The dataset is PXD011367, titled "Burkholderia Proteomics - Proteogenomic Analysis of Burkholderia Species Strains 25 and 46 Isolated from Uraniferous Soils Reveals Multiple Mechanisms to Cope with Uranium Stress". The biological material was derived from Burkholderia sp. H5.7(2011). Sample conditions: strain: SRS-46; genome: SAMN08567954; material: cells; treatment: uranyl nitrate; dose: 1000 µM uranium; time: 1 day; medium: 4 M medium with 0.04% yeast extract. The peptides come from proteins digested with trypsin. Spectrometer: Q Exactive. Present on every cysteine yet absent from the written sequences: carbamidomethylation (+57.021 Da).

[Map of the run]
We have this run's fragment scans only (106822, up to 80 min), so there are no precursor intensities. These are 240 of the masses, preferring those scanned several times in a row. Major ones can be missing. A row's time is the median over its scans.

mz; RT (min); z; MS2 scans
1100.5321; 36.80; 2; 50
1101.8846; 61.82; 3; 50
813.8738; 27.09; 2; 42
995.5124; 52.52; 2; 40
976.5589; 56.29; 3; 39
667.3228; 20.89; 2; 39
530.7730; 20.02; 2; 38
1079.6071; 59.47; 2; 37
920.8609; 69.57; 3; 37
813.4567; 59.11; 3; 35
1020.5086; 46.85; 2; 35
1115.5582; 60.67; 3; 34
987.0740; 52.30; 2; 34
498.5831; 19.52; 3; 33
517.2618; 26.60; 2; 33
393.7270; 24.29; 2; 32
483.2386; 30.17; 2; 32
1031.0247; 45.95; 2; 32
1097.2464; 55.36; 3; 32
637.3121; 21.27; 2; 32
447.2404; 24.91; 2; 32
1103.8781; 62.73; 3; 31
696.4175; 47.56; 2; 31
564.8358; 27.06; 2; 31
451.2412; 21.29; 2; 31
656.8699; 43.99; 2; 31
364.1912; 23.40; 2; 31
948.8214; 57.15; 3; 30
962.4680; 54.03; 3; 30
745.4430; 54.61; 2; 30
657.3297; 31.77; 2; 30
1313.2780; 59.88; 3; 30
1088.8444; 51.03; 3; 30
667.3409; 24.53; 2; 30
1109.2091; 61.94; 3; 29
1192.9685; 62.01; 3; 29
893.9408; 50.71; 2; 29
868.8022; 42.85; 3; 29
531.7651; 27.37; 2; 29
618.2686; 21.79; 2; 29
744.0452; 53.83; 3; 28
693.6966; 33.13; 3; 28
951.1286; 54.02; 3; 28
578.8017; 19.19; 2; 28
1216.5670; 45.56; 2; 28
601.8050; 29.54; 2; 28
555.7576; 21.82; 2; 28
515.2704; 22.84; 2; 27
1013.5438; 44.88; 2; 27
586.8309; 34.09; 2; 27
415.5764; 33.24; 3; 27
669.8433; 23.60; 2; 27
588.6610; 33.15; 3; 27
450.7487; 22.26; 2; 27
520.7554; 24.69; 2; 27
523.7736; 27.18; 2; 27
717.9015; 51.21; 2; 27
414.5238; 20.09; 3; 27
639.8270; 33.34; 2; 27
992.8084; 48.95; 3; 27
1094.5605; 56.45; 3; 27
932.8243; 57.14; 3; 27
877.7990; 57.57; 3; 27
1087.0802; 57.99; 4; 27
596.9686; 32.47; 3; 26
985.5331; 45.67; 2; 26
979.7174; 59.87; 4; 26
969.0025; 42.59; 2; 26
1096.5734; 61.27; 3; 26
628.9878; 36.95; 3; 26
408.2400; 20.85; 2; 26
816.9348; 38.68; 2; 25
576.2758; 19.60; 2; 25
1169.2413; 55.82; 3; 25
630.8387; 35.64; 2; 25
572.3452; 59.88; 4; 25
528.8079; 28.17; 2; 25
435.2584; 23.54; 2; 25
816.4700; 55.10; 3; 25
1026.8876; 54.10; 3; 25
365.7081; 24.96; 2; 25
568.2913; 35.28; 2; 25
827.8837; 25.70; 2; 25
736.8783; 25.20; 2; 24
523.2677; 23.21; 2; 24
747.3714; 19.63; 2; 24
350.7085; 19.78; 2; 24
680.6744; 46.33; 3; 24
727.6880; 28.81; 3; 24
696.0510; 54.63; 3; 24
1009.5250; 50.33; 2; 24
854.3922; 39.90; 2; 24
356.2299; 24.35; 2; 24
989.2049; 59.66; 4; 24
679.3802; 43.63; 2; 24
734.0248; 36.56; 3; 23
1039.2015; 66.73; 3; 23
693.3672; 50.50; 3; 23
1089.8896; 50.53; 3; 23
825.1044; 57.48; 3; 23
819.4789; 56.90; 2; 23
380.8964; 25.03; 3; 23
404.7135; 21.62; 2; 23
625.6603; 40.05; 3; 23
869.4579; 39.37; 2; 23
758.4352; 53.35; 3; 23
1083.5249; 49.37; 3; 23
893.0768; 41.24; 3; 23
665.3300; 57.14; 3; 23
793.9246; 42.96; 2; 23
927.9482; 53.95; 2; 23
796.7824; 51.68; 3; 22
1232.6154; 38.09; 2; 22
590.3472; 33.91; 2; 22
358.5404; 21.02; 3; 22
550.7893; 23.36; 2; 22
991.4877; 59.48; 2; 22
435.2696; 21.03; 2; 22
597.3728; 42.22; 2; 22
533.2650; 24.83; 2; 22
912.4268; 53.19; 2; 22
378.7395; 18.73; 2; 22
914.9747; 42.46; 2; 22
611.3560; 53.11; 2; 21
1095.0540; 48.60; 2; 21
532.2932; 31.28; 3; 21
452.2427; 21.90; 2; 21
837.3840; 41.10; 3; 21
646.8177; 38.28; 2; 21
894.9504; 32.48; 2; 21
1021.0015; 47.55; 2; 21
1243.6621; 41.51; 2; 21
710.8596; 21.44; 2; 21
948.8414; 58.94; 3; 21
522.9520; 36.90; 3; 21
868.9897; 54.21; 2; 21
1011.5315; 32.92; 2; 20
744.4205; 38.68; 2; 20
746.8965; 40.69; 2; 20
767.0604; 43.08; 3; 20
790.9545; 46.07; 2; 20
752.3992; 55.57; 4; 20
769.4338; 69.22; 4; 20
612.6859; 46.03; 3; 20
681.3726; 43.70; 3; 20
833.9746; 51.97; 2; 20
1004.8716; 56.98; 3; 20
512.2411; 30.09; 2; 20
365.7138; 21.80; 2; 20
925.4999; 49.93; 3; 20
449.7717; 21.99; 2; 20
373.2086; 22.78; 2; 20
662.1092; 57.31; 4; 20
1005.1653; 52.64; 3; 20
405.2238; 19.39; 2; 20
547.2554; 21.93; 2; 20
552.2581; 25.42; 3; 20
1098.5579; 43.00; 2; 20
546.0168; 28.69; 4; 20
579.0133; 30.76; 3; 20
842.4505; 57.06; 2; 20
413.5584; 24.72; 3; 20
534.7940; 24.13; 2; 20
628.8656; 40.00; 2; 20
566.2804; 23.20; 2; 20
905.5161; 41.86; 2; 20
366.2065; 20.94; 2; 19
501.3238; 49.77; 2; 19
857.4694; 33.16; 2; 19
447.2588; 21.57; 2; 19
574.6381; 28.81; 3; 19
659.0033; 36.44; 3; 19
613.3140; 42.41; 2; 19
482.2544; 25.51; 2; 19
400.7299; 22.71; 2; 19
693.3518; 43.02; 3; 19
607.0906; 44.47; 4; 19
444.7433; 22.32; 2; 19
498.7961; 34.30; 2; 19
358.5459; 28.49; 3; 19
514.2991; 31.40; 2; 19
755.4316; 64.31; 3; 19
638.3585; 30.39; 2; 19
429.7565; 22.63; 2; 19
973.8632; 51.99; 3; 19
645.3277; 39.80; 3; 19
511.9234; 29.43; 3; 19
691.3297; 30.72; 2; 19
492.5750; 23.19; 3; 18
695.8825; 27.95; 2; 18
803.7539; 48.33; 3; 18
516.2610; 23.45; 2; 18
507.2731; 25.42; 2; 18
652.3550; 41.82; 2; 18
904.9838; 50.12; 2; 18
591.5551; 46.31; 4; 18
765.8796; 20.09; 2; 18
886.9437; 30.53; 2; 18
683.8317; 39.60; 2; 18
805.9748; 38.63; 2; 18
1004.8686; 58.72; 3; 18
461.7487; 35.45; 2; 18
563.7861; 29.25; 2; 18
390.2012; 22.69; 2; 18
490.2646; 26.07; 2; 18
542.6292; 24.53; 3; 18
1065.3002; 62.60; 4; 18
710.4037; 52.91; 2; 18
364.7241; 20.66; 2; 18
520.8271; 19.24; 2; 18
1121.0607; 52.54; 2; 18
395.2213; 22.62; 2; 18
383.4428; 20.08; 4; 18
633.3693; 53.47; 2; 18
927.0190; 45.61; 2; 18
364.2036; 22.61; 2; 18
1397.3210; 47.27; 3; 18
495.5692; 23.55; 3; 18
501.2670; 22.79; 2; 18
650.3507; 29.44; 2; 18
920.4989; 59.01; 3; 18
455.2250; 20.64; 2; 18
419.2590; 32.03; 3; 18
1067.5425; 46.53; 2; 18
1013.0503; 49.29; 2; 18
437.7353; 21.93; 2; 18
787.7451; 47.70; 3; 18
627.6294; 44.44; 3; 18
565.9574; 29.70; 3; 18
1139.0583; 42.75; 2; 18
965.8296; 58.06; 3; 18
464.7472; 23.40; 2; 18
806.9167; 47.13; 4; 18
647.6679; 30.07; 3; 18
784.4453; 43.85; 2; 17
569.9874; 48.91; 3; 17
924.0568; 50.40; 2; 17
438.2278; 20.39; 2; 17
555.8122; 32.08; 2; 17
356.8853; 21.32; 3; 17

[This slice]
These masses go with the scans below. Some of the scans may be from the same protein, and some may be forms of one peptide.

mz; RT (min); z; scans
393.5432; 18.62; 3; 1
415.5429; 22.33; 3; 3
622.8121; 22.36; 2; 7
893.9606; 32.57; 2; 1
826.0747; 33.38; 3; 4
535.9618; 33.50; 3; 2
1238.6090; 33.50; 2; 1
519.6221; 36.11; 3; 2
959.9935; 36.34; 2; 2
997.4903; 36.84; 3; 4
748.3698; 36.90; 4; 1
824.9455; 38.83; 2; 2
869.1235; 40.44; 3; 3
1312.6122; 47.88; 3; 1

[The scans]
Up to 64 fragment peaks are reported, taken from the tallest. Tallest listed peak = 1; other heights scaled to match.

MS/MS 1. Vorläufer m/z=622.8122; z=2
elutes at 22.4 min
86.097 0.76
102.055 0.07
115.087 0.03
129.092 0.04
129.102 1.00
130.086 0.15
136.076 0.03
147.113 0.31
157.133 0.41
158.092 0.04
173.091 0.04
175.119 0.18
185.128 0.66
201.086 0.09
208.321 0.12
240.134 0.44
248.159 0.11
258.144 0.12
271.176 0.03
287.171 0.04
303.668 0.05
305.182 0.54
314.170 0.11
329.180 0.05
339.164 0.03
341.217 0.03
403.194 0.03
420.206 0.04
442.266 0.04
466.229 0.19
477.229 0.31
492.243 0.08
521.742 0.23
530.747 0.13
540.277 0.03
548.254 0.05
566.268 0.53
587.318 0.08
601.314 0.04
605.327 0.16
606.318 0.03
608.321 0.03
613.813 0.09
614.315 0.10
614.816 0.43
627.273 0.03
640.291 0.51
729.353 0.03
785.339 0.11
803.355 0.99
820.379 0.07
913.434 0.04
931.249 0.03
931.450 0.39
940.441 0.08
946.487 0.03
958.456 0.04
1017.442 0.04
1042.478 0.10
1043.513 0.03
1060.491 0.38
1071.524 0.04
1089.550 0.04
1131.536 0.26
Best hit: IAEKYYGDGTK (very high, 99%)
Protein: Peptidoglycan-binding protein LysM (BW685_04935, A0A1R1JGL5, Burkholderia ubonensis)
Peaks accounted for:
147.113: y1
248.159: y2
305.182: y3
420.206: y4
477.229: y5
640.291: y6
803.355: y7
931.450: y8
466.229: y8 2+
1060.491: y9
530.747: y9 2+
1131.536: y10
566.268: y10 2+
185.128: b2
314.170: b3
442.266: b4
605.327: b5
940.441: b8
129.102: y1-H2O
130.086: y1-NH3
287.171: y3-H2O
785.339: y7-H2O
913.434: y8-H2O
1042.478: y9-H2O
521.742: y9-H2O 2+
587.318: b5-H2O
157.133: a2
173.091: int AE-CO
201.086: int AE
240.134: int EK-H2O
258.144: int EK
329.180: int AEK
492.243: int AEKY
86.097: imm L/I
102.055: imm E
136.076: imm Y

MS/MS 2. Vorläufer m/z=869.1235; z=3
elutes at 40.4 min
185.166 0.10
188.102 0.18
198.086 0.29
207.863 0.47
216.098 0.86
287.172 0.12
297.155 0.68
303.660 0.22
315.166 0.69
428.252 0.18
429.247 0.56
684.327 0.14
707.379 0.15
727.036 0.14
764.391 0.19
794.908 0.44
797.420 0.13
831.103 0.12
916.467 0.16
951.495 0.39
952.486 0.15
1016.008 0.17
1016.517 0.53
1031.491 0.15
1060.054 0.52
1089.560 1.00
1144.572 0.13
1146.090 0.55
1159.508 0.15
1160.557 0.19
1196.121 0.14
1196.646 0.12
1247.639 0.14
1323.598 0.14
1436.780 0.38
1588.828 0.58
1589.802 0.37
Best hit: NTVIFEANKPMLSSPDRIYPGQK (high, 90%)
Protein: a variant or close relative of Peptidoglycan-binding protein LysM (BW685_04935, A0A1R1JGL5, Burkholderia ubonensis)
Peaks accounted for:
429.247: y4
1247.639: y11
1588.828: y14
794.908: y14 2+
951.495: y17 2+
1016.008: y18 2+
1089.560: y19 2+
1146.090: y20 2+
797.420: y21 3+
831.103: y22 3+
216.098: b2
315.166: b3
428.252: b4
198.086: b2-H2O
297.155: b3-H2O
188.102: a2
287.172: a3

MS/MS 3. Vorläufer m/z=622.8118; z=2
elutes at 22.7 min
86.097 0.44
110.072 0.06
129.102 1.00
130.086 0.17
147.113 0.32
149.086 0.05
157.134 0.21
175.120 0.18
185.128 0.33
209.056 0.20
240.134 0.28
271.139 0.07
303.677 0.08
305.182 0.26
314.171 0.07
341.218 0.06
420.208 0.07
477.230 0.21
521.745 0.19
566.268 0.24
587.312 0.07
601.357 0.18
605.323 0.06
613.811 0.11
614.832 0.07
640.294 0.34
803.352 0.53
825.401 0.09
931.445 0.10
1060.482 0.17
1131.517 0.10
The same precursor as scan 1 and at about the same time. Recurring here: scan 1's y4, y5, y6, y7, y8, y9, y10 and y10 2+.
Best hit: IAEKYYGDGTK (very high, 99%)
Protein: Peptidoglycan-binding protein LysM (BW685_04935, A0A1R1JGL5, Burkholderia ubonensis)
Peaks accounted for:
147.113: y1
305.182: y3
420.208: y4
477.230: y5
640.294: y6
803.352: y7
931.445: y8
1060.482: y9
1131.517: y10
566.268: y10 2+
185.128: b2
314.171: b3
605.323: b5
825.401: b7
129.102: y1-H2O
130.086: y1-NH3
521.745: y9-H2O 2+
587.312: b5-H2O
157.134: a2
613.811: prec-H2O 2+
86.097: imm L/I

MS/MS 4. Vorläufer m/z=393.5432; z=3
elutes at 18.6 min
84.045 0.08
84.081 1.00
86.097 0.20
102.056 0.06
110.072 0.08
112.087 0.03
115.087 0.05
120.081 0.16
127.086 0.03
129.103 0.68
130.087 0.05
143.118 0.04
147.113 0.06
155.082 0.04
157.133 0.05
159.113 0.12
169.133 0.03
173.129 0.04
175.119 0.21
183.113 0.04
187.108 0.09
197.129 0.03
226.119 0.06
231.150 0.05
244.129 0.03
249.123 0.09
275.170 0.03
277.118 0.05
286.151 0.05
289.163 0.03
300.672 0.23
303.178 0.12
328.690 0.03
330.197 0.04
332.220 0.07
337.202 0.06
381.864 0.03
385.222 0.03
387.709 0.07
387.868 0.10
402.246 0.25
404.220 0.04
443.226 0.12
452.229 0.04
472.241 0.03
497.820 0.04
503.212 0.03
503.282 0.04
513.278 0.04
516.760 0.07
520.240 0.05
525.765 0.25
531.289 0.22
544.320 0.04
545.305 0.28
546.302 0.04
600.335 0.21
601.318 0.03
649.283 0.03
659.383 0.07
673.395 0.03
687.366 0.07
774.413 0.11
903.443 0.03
Best hit: SVVM[Oxidation]LIDETR (very high, 99%)
Protein: P-type Zn(2+) transporter (WJ35_10765, A0A1B4LE68, Burkholderia ubonensis)
Peaks accounted for:
175.119: y1
520.240: y4
187.108: b2
546.302: b5
659.383: b6
774.413: b7
903.443: b8
503.212: y4-NH3
159.113: a2
387.868: prec-NH3 3+
84.045: imm E-H2O
86.097: imm L/I
102.056: imm E
112.087: imm R-NH3

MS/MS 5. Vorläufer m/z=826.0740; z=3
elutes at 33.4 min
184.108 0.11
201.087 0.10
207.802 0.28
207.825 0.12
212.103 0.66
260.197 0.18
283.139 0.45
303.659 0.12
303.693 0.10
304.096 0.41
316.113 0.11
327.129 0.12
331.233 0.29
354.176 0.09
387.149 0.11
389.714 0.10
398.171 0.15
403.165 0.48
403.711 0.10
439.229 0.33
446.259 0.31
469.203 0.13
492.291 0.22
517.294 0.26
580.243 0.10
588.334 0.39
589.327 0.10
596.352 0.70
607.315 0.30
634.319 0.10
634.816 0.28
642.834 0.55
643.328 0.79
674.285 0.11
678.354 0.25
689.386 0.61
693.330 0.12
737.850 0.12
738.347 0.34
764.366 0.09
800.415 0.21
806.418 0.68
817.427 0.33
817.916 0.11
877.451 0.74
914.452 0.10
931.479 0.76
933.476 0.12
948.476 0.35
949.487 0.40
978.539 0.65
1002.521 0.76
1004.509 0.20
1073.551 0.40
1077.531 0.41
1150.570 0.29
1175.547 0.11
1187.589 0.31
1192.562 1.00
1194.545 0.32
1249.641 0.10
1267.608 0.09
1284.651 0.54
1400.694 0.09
Best hit: LLGHADAQAAEDPNAANQTAADAIK (very high, 99%)
Protein: Peptidoglycan-binding protein LysM (BW685_04935, A0A1R1JGL5, Burkholderia ubonensis)
Peaks accounted for:
260.197: y2
331.233: y3
446.259: y4
517.294: y5
588.334: y6
689.386: y7
817.427: y8
931.479: y9
1002.521: y10
1073.551: y11
1187.589: y12
1284.651: y13
642.834: y13 2+
492.291: b5
607.315: b6
678.354: b7
806.418: b8
403.711: b8 2+
877.451: b9
439.229: b9 2+
948.476: b10
1077.531: b11
1192.562: b12
737.850: b15 2+
800.415: y8-NH3
914.452: y9-NH3
1267.608: y13-NH3
634.319: y13-NH3 2+
1175.547: b12-NH3
693.330: b14-H2O 2+
764.366: b16-H2O 2+
184.108: int PN-CO
201.087: int AE
212.103: int PN
283.139: int PNA
316.113: int AED
327.129: int DPN
354.176: int PNAA
387.149: int AAED
949.487: b10 M+1

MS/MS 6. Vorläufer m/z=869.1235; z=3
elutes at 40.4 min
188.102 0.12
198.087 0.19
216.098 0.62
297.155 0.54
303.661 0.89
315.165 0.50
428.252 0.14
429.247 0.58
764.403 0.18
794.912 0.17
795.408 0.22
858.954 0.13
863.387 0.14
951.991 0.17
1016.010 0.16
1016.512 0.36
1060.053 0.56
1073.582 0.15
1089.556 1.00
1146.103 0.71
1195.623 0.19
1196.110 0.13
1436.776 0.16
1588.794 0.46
The same precursor as scan 2 and at about the same time. Shared peaks include that scan's b3, b4, y4, y14, y14 2+, y18 2+, y19 2+ and y20 2+.
Best hit: NTVIFEANKPMLSSPDRIYPGQK (high, 90%)
Protein: a variant or close relative of Peptidoglycan-binding protein LysM (BW685_04935, A0A1R1JGL5, Burkholderia ubonensis)
Peaks accounted for:
429.247: y4
1073.582: y9
1588.794: y14
794.912: y14 2+
858.954: y15 2+
1016.010: y18 2+
1089.556: y19 2+
1146.103: y20 2+
764.403: y20 3+
1195.623: y21 2+
216.098: b2
315.165: b3
428.252: b4
198.087: b2-H2O
297.155: b3-H2O
188.102: a2
795.408: y14 2+ M+1
1016.512: y18 2+ M+1

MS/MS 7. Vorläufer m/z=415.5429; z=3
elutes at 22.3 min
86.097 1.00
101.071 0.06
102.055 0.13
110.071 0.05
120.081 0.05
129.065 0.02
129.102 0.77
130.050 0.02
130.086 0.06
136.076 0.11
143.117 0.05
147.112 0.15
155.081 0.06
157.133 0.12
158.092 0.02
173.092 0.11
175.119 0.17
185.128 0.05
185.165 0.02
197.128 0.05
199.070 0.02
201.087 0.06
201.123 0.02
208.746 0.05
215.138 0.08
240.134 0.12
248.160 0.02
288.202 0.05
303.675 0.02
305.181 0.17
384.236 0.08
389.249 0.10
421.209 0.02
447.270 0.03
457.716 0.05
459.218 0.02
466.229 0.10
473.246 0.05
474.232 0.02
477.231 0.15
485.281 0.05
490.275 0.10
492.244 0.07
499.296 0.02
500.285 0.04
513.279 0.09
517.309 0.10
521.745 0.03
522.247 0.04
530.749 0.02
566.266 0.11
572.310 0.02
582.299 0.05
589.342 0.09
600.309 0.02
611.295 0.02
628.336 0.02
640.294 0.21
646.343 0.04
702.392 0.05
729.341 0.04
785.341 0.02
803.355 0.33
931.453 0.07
Same neutral mass as scan 3, at another charge and at about the same time. The peaks in common include scan 3's b2, y1, y3, y5, y6, y7, y8 and y10 2+.
Best hit: IAEKYYGDGTK (very high, 99%)
Protein: Peptidoglycan-binding protein LysM (BW685_04935, A0A1R1JGL5, Burkholderia ubonensis)
Peaks accounted for:
147.112: y1
248.160: y2
305.181: y3
477.231: y5
640.294: y6
803.355: y7
931.453: y8
466.229: y8 2+
530.749: y9 2+
566.266: y10 2+
185.128: b2
129.102: y1-H2O
130.086: y1-NH3
459.218: y5-H2O
785.341: y7-H2O
457.716: y8-NH3 2+
521.745: y9-H2O 2+
157.133: a2
173.092: int AE-CO
201.087: int AE
421.209: int EKY
492.244: int AEKY
86.097: imm L/I
102.055: imm E
136.076: imm Y
522.247: y9-H2O 2+ M+1

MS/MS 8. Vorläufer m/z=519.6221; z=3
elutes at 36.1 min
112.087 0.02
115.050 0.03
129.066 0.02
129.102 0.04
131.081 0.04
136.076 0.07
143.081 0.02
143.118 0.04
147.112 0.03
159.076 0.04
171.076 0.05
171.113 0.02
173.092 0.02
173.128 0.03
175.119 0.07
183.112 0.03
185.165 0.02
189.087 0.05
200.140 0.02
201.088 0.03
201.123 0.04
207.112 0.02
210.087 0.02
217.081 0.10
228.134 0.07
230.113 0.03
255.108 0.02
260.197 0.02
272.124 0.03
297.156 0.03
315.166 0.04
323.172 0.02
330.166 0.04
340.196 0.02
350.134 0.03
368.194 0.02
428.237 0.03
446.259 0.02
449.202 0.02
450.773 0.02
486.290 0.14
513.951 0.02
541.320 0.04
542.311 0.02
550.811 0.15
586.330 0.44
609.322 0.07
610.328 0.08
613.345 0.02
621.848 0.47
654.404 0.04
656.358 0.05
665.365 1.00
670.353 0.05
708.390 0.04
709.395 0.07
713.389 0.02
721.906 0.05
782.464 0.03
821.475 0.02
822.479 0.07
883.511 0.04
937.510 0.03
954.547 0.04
Best hit: GGLSAAEATQLINRR (very high, 99%)
Protein: Sulfurtransferase (WK67_18705, A0AAU8UGS8, Burkholderia ubonensis)
Peaks accounted for:
175.119: y1
450.773: y7 2+
486.290: y8 2+
550.811: y9 2+
586.330: y10 2+
621.848: y11 2+
665.365: y12 2+
721.906: y13 2+
115.050: b2
228.134: b3
315.166: b4
428.237: y3-NH3
541.320: y4-NH3
654.404: y5-NH3
782.464: y6-NH3
883.511: y7-NH3
954.547: y8-NH3
656.358: y12-H2O 2+
713.389: y13-NH3 2+
297.156: b4-H2O
368.194: b5-H2O
200.140: a3
513.951: prec-NH3 3+
131.081: int SA-CO
143.081: int AA
143.118: int GL-CO
159.076: int SA
171.113: int GL
173.092: int AT
173.128: int LS-CO
183.112: int LS-H2O
201.088: int AE
201.123: int LS
230.113: int TQ
272.124: int AAE
112.087: imm R-NH3

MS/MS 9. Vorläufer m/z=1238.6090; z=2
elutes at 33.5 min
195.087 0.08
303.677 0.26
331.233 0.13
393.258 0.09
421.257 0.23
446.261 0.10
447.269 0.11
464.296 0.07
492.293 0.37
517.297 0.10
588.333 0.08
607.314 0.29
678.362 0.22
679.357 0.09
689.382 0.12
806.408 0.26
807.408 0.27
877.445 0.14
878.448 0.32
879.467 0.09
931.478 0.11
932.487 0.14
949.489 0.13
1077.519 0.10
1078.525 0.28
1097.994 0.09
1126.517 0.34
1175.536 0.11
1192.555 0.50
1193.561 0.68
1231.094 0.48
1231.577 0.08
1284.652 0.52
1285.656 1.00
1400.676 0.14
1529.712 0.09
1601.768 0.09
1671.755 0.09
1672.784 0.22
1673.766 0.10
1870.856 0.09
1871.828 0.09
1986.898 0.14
The same neutral mass as scan 5, at another charge and at about the same time. Recurring here: that scan's b12, y3, y4, y5, y6, y7, y9 and y13.
Best hit: LLGHADAQAAEDPNAANQTAADAIK (very high, 99%)
Protein: Peptidoglycan-binding protein LysM (BW685_04935, A0A1R1JGL5, Burkholderia ubonensis)
Peaks accounted for:
331.233: y3
446.261: y4
517.297: y5
588.333: y6
689.382: y7
931.478: y9
1284.652: y13
421.257: b4
492.293: b5
607.314: b6
678.362: b7
806.408: b8
877.445: b9
1077.519: b11
1192.555: b12
1175.536: b12-NH3
1870.856: b19-H2O
1871.828: b19-NH3
393.258: a4
464.296: a5
807.408: b8 M+1
1193.561: b12 M+1

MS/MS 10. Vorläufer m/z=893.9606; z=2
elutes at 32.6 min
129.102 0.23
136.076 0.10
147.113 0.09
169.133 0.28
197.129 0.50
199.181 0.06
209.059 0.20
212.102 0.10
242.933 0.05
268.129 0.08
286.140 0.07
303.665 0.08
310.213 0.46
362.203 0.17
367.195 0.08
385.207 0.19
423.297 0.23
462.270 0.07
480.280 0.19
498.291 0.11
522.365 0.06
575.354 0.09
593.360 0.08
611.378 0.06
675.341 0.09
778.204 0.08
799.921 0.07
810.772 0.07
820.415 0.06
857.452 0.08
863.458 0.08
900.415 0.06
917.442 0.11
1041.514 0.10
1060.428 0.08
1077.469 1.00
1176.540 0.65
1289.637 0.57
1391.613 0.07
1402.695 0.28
Best hit: STPVLLVCQNGQQSQK (very high, 99%)
Protein: Sulfurtransferase (WK67_18705, A0AAU8UGS8, Burkholderia ubonensis)
Peaks accounted for:
147.113: y1
362.203: y3
675.341: y6
917.442: y8
1077.469: y9
1176.540: y10
1289.637: y11
1402.695: y12
799.921: y14 2+
286.140: b3
385.207: b4
498.291: b5
611.378: b6
129.102: y1-H2O
900.415: y8-NH3
268.129: b3-H2O
367.195: b4-H2O
480.280: b5-H2O
593.360: b6-H2O
169.133: int PV-CO
197.129: int PV
310.213: int PVL
423.297: int PVLL
522.365: int PVLLV

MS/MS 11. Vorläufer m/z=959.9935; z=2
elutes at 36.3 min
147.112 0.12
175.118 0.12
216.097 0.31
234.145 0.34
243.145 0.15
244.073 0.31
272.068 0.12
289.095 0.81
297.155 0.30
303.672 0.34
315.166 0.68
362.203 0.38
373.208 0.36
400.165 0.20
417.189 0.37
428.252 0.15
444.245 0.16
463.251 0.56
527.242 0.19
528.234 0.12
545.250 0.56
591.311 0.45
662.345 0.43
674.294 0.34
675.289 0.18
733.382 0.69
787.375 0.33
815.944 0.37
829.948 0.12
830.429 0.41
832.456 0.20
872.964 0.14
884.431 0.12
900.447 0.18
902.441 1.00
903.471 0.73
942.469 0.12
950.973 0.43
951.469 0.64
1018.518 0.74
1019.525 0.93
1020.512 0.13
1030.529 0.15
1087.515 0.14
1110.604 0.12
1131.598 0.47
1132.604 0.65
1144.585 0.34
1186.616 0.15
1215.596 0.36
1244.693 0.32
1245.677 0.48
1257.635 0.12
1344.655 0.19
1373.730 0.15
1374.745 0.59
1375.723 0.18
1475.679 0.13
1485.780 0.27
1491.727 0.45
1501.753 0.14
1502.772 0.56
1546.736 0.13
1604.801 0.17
Relative to scan 2, this peptide measures about 686.38 Da lighter. The peaks in common include scan 2's b2, b3 and b4. Shifted by that mass: that scan's y14 to 902.441 (y8 here).
Best hit: NTVIFEANKPMLSSPDR (very high, 99%)
Protein: a variant or close relative of Peptidoglycan-binding protein LysM (BW685_04935, A0A1R1JGL5, Burkholderia ubonensis)
Peaks accounted for:
175.118: y1
902.441: y8
1030.529: y9
1144.585: y10
1215.596: y11
1344.655: y12
1491.727: y13
1604.801: y14
216.097: b2
315.166: b3
428.252: b4
787.375: y7-H2O
884.431: y8-H2O
297.155: b3-H2O
950.973: prec-H2O 2+
951.469: prec-NH3 2+

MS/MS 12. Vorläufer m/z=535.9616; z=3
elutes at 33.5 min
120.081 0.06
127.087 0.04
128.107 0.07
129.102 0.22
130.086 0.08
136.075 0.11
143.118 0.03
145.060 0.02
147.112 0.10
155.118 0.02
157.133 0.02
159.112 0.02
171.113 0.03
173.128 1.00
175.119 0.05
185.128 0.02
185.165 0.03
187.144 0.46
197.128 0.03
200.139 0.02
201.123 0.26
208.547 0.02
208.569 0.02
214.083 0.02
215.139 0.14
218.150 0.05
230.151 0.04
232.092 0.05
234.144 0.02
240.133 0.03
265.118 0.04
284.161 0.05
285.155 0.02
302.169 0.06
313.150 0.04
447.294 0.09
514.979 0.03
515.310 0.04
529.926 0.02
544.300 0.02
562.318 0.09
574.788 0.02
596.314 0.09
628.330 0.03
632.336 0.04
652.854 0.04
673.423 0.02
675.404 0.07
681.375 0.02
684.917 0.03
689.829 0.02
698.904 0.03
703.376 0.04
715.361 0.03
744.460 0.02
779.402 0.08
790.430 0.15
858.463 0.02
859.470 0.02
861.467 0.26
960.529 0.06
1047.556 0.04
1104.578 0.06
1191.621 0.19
Best hit: TVTLSGSVADLDTKAK (very high, 99%)
Protein: Peptidoglycan-binding protein LysM (BW685_04935, A0A1R1JGL5, Burkholderia ubonensis)
Peaks accounted for:
147.112: y1
218.150: y2
447.294: y4
562.318: y5
675.404: y6
790.430: y7
861.467: y8
960.529: y9
1047.556: y10
1104.578: y11
1191.621: y12
596.314: y12 2+
652.854: y13 2+
703.376: y14 2+
201.123: b2
302.169: b3
129.102: y1-H2O
130.086: y1-NH3
200.139: y2-H2O
544.300: y5-H2O
284.161: b3-H2O
628.330: b7-H2O
173.128: a2
143.118: int VA-CO
145.060: int SG
171.113: int VA
187.144: int TL-CO
197.128: int TL-H2O
214.083: int SGS-H2O
215.139: int TL
230.151: int TK
232.092: int SGS

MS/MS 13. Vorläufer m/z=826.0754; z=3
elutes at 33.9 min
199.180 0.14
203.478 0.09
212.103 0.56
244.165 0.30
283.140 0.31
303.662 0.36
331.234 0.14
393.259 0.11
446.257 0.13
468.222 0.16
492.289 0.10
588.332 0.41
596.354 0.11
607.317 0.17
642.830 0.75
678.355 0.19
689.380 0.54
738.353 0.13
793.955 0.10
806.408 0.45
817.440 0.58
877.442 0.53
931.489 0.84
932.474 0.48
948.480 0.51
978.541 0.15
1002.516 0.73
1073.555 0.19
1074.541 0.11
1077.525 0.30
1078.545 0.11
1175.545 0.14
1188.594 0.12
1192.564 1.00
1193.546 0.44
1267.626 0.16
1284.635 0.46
The same neutral mass as scan 9, in a different charge state and at about the same time. Shared peaks include that scan's b11, b12, y3, y4, y6, y7, y9 and y13.
Best hit: LLGHADAQAAEDPNAANQTAADAIK (very high, 99%)
Protein: Peptidoglycan-binding protein LysM (BW685_04935, A0A1R1JGL5, Burkholderia ubonensis)
Peaks accounted for:
331.234: y3
446.257: y4
588.332: y6
689.380: y7
817.440: y8
931.489: y9
1002.516: y10
1073.555: y11
1284.635: y13
642.830: y13 2+
492.289: b5
607.317: b6
678.355: b7
806.408: b8
877.442: b9
948.480: b10
1077.525: b11
1192.564: b12
1267.626: y13-NH3
1175.545: b12-NH3
199.180: a2
212.103: int PN
283.140: int PNA

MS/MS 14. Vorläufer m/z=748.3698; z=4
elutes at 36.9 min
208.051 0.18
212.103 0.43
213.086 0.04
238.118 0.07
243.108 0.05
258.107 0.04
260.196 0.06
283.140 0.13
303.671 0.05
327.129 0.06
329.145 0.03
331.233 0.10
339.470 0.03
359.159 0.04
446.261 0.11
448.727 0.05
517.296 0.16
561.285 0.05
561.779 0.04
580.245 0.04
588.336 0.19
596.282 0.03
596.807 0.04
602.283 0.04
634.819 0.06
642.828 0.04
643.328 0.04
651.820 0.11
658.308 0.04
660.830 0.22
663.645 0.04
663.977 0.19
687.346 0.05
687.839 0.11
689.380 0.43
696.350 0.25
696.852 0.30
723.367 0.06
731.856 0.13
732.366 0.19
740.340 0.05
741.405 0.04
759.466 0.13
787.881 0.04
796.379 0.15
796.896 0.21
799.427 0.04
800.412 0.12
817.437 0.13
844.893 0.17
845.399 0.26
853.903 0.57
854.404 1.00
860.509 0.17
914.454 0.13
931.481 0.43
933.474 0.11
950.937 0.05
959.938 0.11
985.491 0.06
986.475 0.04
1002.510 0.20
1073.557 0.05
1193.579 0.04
Compared with scan 13, this peptide measures about 514.25 Da heavier. The peaks in common include scan 13's y4, y6, y7, y8, y9, y10, y11 and y13 2+.
Best hit: EAGEKLLGHADAQAAEDPNAANQTAADAIK (very high, 99%)
Protein: Peptidoglycan-binding protein LysM (BW685_04935, A0A1R1JGL5, Burkholderia ubonensis)
Peaks accounted for:
260.196: y2
331.233: y3
446.261: y4
517.296: y5
588.336: y6
689.380: y7
817.437: y8
931.481: y9
1002.510: y10
1073.557: y11
642.828: y13 2+
258.107: b3
741.405: b7
561.285: b11 2+
596.807: b12 2+
660.830: b13 2+
696.350: b14 2+
731.856: b15 2+
796.379: b16 2+
853.903: b17 2+
663.645: b20 3+
799.427: y8-H2O
800.412: y8-NH3
914.454: y9-NH3
985.491: y10-NH3
651.820: b13-H2O 2+
687.346: b14-H2O 2+
687.839: b14-NH3 2+
787.881: b16-NH3 2+
844.893: b17-H2O 2+
845.399: b17-NH3 2+
950.937: b19-NH3 2+
212.103: int PN
213.086: int DP
243.108: int NQ
283.140: int PNA
327.129: int DPN
329.145: int AADA
643.328: y13 2+ M+1
696.852: b14 2+ M+1
854.404: b17 2+ M+1

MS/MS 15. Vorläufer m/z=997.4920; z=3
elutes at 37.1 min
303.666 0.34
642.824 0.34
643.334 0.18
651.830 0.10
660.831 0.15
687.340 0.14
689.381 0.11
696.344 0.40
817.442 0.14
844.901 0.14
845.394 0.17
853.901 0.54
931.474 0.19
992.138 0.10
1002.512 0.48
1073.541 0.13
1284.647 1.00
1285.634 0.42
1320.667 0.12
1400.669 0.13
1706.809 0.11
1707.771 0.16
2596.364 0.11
The same neutral mass as scan 14, at another charge and at about the same time. The peaks in common include scan 14's b14 2+, b17 2+, y7, y8, y9, y10, y11 and y13 2+.
Best hit: EAGEKLLGHADAQAAEDPNAANQTAADAIK (high, 90%)
Protein: Peptidoglycan-binding protein LysM (BW685_04935, A0A1R1JGL5, Burkholderia ubonensis)
Peaks accounted for:
689.381: y7
817.442: y8
931.474: y9
1002.512: y10
1073.541: y11
1284.647: y13
642.824: y13 2+
1320.667: b13
660.831: b13 2+
696.344: b14 2+
1706.809: b17
853.901: b17 2+
651.830: b13-H2O 2+
687.340: b14-H2O 2+
844.901: b17-H2O 2+
845.394: b17-NH3 2+

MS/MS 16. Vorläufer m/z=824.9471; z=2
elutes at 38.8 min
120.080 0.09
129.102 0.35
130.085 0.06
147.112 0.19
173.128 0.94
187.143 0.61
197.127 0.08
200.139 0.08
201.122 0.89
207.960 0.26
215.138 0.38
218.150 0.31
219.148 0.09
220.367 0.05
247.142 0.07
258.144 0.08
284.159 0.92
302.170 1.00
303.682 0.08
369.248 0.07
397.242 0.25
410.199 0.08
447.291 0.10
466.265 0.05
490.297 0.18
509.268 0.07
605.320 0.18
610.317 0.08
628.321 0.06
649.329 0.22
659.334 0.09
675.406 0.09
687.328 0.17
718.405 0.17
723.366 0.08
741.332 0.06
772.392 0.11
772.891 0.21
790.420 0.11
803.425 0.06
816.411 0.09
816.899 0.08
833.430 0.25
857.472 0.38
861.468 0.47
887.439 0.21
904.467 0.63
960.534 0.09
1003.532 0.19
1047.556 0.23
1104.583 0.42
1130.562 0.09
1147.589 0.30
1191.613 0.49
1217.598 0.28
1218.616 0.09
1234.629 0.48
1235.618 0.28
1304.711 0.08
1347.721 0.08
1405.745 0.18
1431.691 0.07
Against scan 12, this peptide measures about 43.02 Da heavier. Shared peaks include scan 12's b2, b3, y1 and y2. Moved by the same mass: scan 12's y5 to 605.320, y6 to 718.405, y7 to 833.430, y8 to 904.467, y9 to 1003.532.
Best hit: TVTLSGSVADLDTK[Carbamyl]AK (high, 85%); alternatively none of these (very low, 15%)
Protein: Peptidoglycan-binding protein LysM (BW685_04935, A0A1R1JGL5, Burkholderia ubonensis)
Peaks accounted for:
147.112: y1
218.150: y2
490.297: y4
605.320: y5
718.405: y6
833.430: y7
904.467: y8
1003.532: y9
1147.589: y11
1234.629: y12
1347.721: y13
201.122: b2
302.170: b3
129.102: y1-H2O
130.085: y1-NH3
200.139: y2-H2O
816.411: y7-NH3
887.439: y8-NH3
1130.562: y11-NH3
1217.598: y12-NH3
284.159: b3-H2O
397.242: b4-H2O
628.321: b7-H2O
173.128: a2
187.143: int TL-CO
197.127: int TL-H2O
215.138: int TL
258.144: int LSG

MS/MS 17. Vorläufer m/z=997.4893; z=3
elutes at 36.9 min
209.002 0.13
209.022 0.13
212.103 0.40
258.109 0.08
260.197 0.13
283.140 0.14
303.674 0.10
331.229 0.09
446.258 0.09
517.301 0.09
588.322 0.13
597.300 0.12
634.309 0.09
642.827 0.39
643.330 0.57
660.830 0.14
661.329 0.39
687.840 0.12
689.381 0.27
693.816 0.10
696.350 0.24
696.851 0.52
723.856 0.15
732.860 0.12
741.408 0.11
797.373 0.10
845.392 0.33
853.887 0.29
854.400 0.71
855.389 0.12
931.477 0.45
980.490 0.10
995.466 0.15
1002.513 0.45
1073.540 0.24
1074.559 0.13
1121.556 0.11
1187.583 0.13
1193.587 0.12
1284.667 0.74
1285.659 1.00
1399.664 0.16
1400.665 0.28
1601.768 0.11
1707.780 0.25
The same neutral mass as scan 14, at another charge and at about the same time. Recurring here: scan 14's y4, y5, y6, y7, y9, y10, y11 and y13 2+.
Best hit: EAGEKLLGHADAQAAEDPNAANQTAADAIK (very high, 99%)
Protein: Peptidoglycan-binding protein LysM (BW685_04935, A0A1R1JGL5, Burkholderia ubonensis)
Peaks accounted for:
260.197: y2
331.229: y3
446.258: y4
517.301: y5
588.322: y6
689.381: y7
931.477: y9
1002.513: y10
1073.540: y11
1187.583: y12
1284.667: y13
642.827: y13 2+
1399.664: y14
258.109: b3
741.408: b7
1121.556: b11
660.830: b13 2+
696.350: b14 2+
853.887: b17 2+
634.309: y13-NH3 2+
687.840: b14-NH3 2+
845.392: b17-NH3 2+
212.103: int PN
283.140: int PNA
643.330: y13 2+ M+1
1285.659: y13 M+1

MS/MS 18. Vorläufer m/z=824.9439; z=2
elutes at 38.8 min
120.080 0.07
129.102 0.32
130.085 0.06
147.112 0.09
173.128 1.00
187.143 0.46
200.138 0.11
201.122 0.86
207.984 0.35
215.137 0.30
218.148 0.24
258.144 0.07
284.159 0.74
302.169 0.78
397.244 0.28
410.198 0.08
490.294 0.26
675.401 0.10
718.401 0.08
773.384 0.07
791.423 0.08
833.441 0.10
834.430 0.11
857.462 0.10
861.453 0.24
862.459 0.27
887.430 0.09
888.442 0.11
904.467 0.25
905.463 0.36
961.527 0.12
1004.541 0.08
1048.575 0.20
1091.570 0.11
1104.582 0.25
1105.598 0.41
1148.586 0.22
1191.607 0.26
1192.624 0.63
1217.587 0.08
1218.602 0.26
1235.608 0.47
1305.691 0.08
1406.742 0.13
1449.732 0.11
The same precursor as scan 16 and at about the same time. Shared peaks include that scan's b2, b3, y1, y2, y4, y6, y7 and y8.
Best hit: TVTLSGSVADLDTK[Carbamyl]AK (high, 85%); alternatively none of these (very low, 15%)
Protein: Peptidoglycan-binding protein LysM (BW685_04935, A0A1R1JGL5, Burkholderia ubonensis)
Peaks accounted for:
147.112: y1
218.148: y2
490.294: y4
718.401: y6
833.441: y7
904.467: y8
201.122: b2
302.169: b3
129.102: y1-H2O
130.085: y1-NH3
200.138: y2-H2O
887.430: y8-NH3
1217.587: y12-NH3
284.159: b3-H2O
397.244: b4-H2O
173.128: a2
187.143: int TL-CO
215.137: int TL
258.144: int LSG

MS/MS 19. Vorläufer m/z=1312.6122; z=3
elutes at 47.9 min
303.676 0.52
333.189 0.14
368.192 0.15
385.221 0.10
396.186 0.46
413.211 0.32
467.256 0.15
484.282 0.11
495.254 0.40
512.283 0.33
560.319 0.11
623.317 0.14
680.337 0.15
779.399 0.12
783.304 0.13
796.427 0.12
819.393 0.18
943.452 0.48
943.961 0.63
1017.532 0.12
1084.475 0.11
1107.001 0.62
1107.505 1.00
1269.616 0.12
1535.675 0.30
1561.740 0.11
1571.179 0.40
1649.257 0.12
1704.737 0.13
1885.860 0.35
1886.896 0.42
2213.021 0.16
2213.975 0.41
Best hit: VAAGNVQGVAGVNDDDLQPDDPEVQYHDVVSGDNLWK (high, 90%)
Protein: Peptidoglycan-binding protein LysM (BW685_04935, A0A1R1JGL5, Burkholderia ubonensis)
Peaks accounted for:
333.189: y2
560.319: y4
819.393: y7
1017.532: y9
1269.616: y11
943.452: y16 2+
2213.021: y19
1107.001: y19 2+
413.211: b5
512.283: b6
796.427: b9
396.186: b5-NH3
495.254: b6-NH3
623.317: b7-NH3
680.337: b8-NH3
779.399: b9-NH3
385.221: a5
484.282: a6
943.961: y16 2+ M+1
1107.505: y19 2+ M+1

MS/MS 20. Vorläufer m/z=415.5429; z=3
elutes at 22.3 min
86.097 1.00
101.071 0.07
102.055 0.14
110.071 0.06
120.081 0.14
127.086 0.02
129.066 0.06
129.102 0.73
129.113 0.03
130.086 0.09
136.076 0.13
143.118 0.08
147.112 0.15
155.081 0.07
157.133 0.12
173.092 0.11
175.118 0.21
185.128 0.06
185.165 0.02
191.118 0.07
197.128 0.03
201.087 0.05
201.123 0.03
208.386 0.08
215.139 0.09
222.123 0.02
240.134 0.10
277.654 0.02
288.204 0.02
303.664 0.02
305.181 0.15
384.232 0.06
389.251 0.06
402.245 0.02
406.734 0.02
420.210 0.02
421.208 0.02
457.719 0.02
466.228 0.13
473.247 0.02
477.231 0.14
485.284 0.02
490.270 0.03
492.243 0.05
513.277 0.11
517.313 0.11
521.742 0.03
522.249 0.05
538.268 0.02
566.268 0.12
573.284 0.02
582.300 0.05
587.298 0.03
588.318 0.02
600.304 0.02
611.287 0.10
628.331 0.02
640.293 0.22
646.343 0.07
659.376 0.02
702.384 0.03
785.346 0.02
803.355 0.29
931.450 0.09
Same precursor as scan 7 and at about the same time. Recurring here: scan 7's y1, y3, y5, y6, y7, y8, y8 2+ and y10 2+.
Best hit: IAEKYYGDGTK (very high, 99%)
Protein: Peptidoglycan-binding protein LysM (BW685_04935, A0A1R1JGL5, Burkholderia ubonensis)
Peaks accounted for:
147.112: y1
305.181: y3
420.210: y4
477.231: y5
640.293: y6
803.355: y7
931.450: y8
466.228: y8 2+
566.268: y10 2+
185.128: b2
129.102: y1-H2O
130.086: y1-NH3
785.346: y7-H2O
457.719: y8-NH3 2+
521.742: y9-H2O 2+
157.133: a2
173.092: int AE-CO
201.087: int AE
421.208: int EKY
492.243: int AEKY
86.097: imm L/I
102.055: imm E
136.076: imm Y

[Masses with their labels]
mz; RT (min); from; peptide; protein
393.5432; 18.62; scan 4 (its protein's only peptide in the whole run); SVVM[Oxidation]LIDETR; P-type Zn(2+) transporter (A0A1B4LE68) (rests on one peptide)
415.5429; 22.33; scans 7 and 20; IAEKYYGDGTK; Peptidoglycan-binding protein LysM (A0A1R1JGL5)
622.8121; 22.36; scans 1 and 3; IAEKYYGDGTK; Peptidoglycan-binding protein LysM (A0A1R1JGL5)
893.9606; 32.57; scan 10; STPVLLVCQNGQQSQK; Sulfurtransferase (A0AAU8UGS8)
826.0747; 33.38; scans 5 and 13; LLGHADAQAAEDPNAANQTAADAIK; Peptidoglycan-binding protein LysM (A0A1R1JGL5)
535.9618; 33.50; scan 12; TVTLSGSVADLDTKAK; Peptidoglycan-binding protein LysM (A0A1R1JGL5)
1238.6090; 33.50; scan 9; LLGHADAQAAEDPNAANQTAADAIK; Peptidoglycan-binding protein LysM (A0A1R1JGL5)
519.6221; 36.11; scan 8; GGLSAAEATQLINRR; Sulfurtransferase (A0AAU8UGS8)
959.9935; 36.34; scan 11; NTVIFEANKPMLSSPDR; a variant or close relative of Peptidoglycan-binding protein LysM (A0A1R1JGL5)
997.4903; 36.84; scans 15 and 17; EAGEKLLGHADAQAAEDPNAANQTAADAIK; Peptidoglycan-binding protein LysM (A0A1R1JGL5)
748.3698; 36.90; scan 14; EAGEKLLGHADAQAAEDPNAANQTAADAIK; Peptidoglycan-binding protein LysM (A0A1R1JGL5)
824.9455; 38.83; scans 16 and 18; TVTLSGSVADLDTK[Carbamyl]AK; Peptidoglycan-binding protein LysM (A0A1R1JGL5)
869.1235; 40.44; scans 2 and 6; NTVIFEANKPMLSSPDRIYPGQK; a variant or close relative of Peptidoglycan-binding protein LysM (A0A1R1JGL5)
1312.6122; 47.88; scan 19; VAAGNVQGVAGVNDDDLQPDDPEVQYHDVVSGDNLWK; Peptidoglycan-binding protein LysM (A0A1R1JGL5)

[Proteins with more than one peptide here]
- Scans 1, 2, 3, 5, 6, 7, 9, 11, 12, 13, 14, 15, 16, 17, 18, 19 and 20: 7 peptides of Peptidoglycan-binding protein LysM (BW685_04935, A0A1R1JGL5, Burkholderia ubonensis) or of its close relatives.
- Scans 8 and 10: 2 peptides of Sulfurtransferase (WK67_18705, A0AAU8UGS8, Burkholderia ubonensis). These scans cover residues 33-47 and 88-103 of its 140 residues.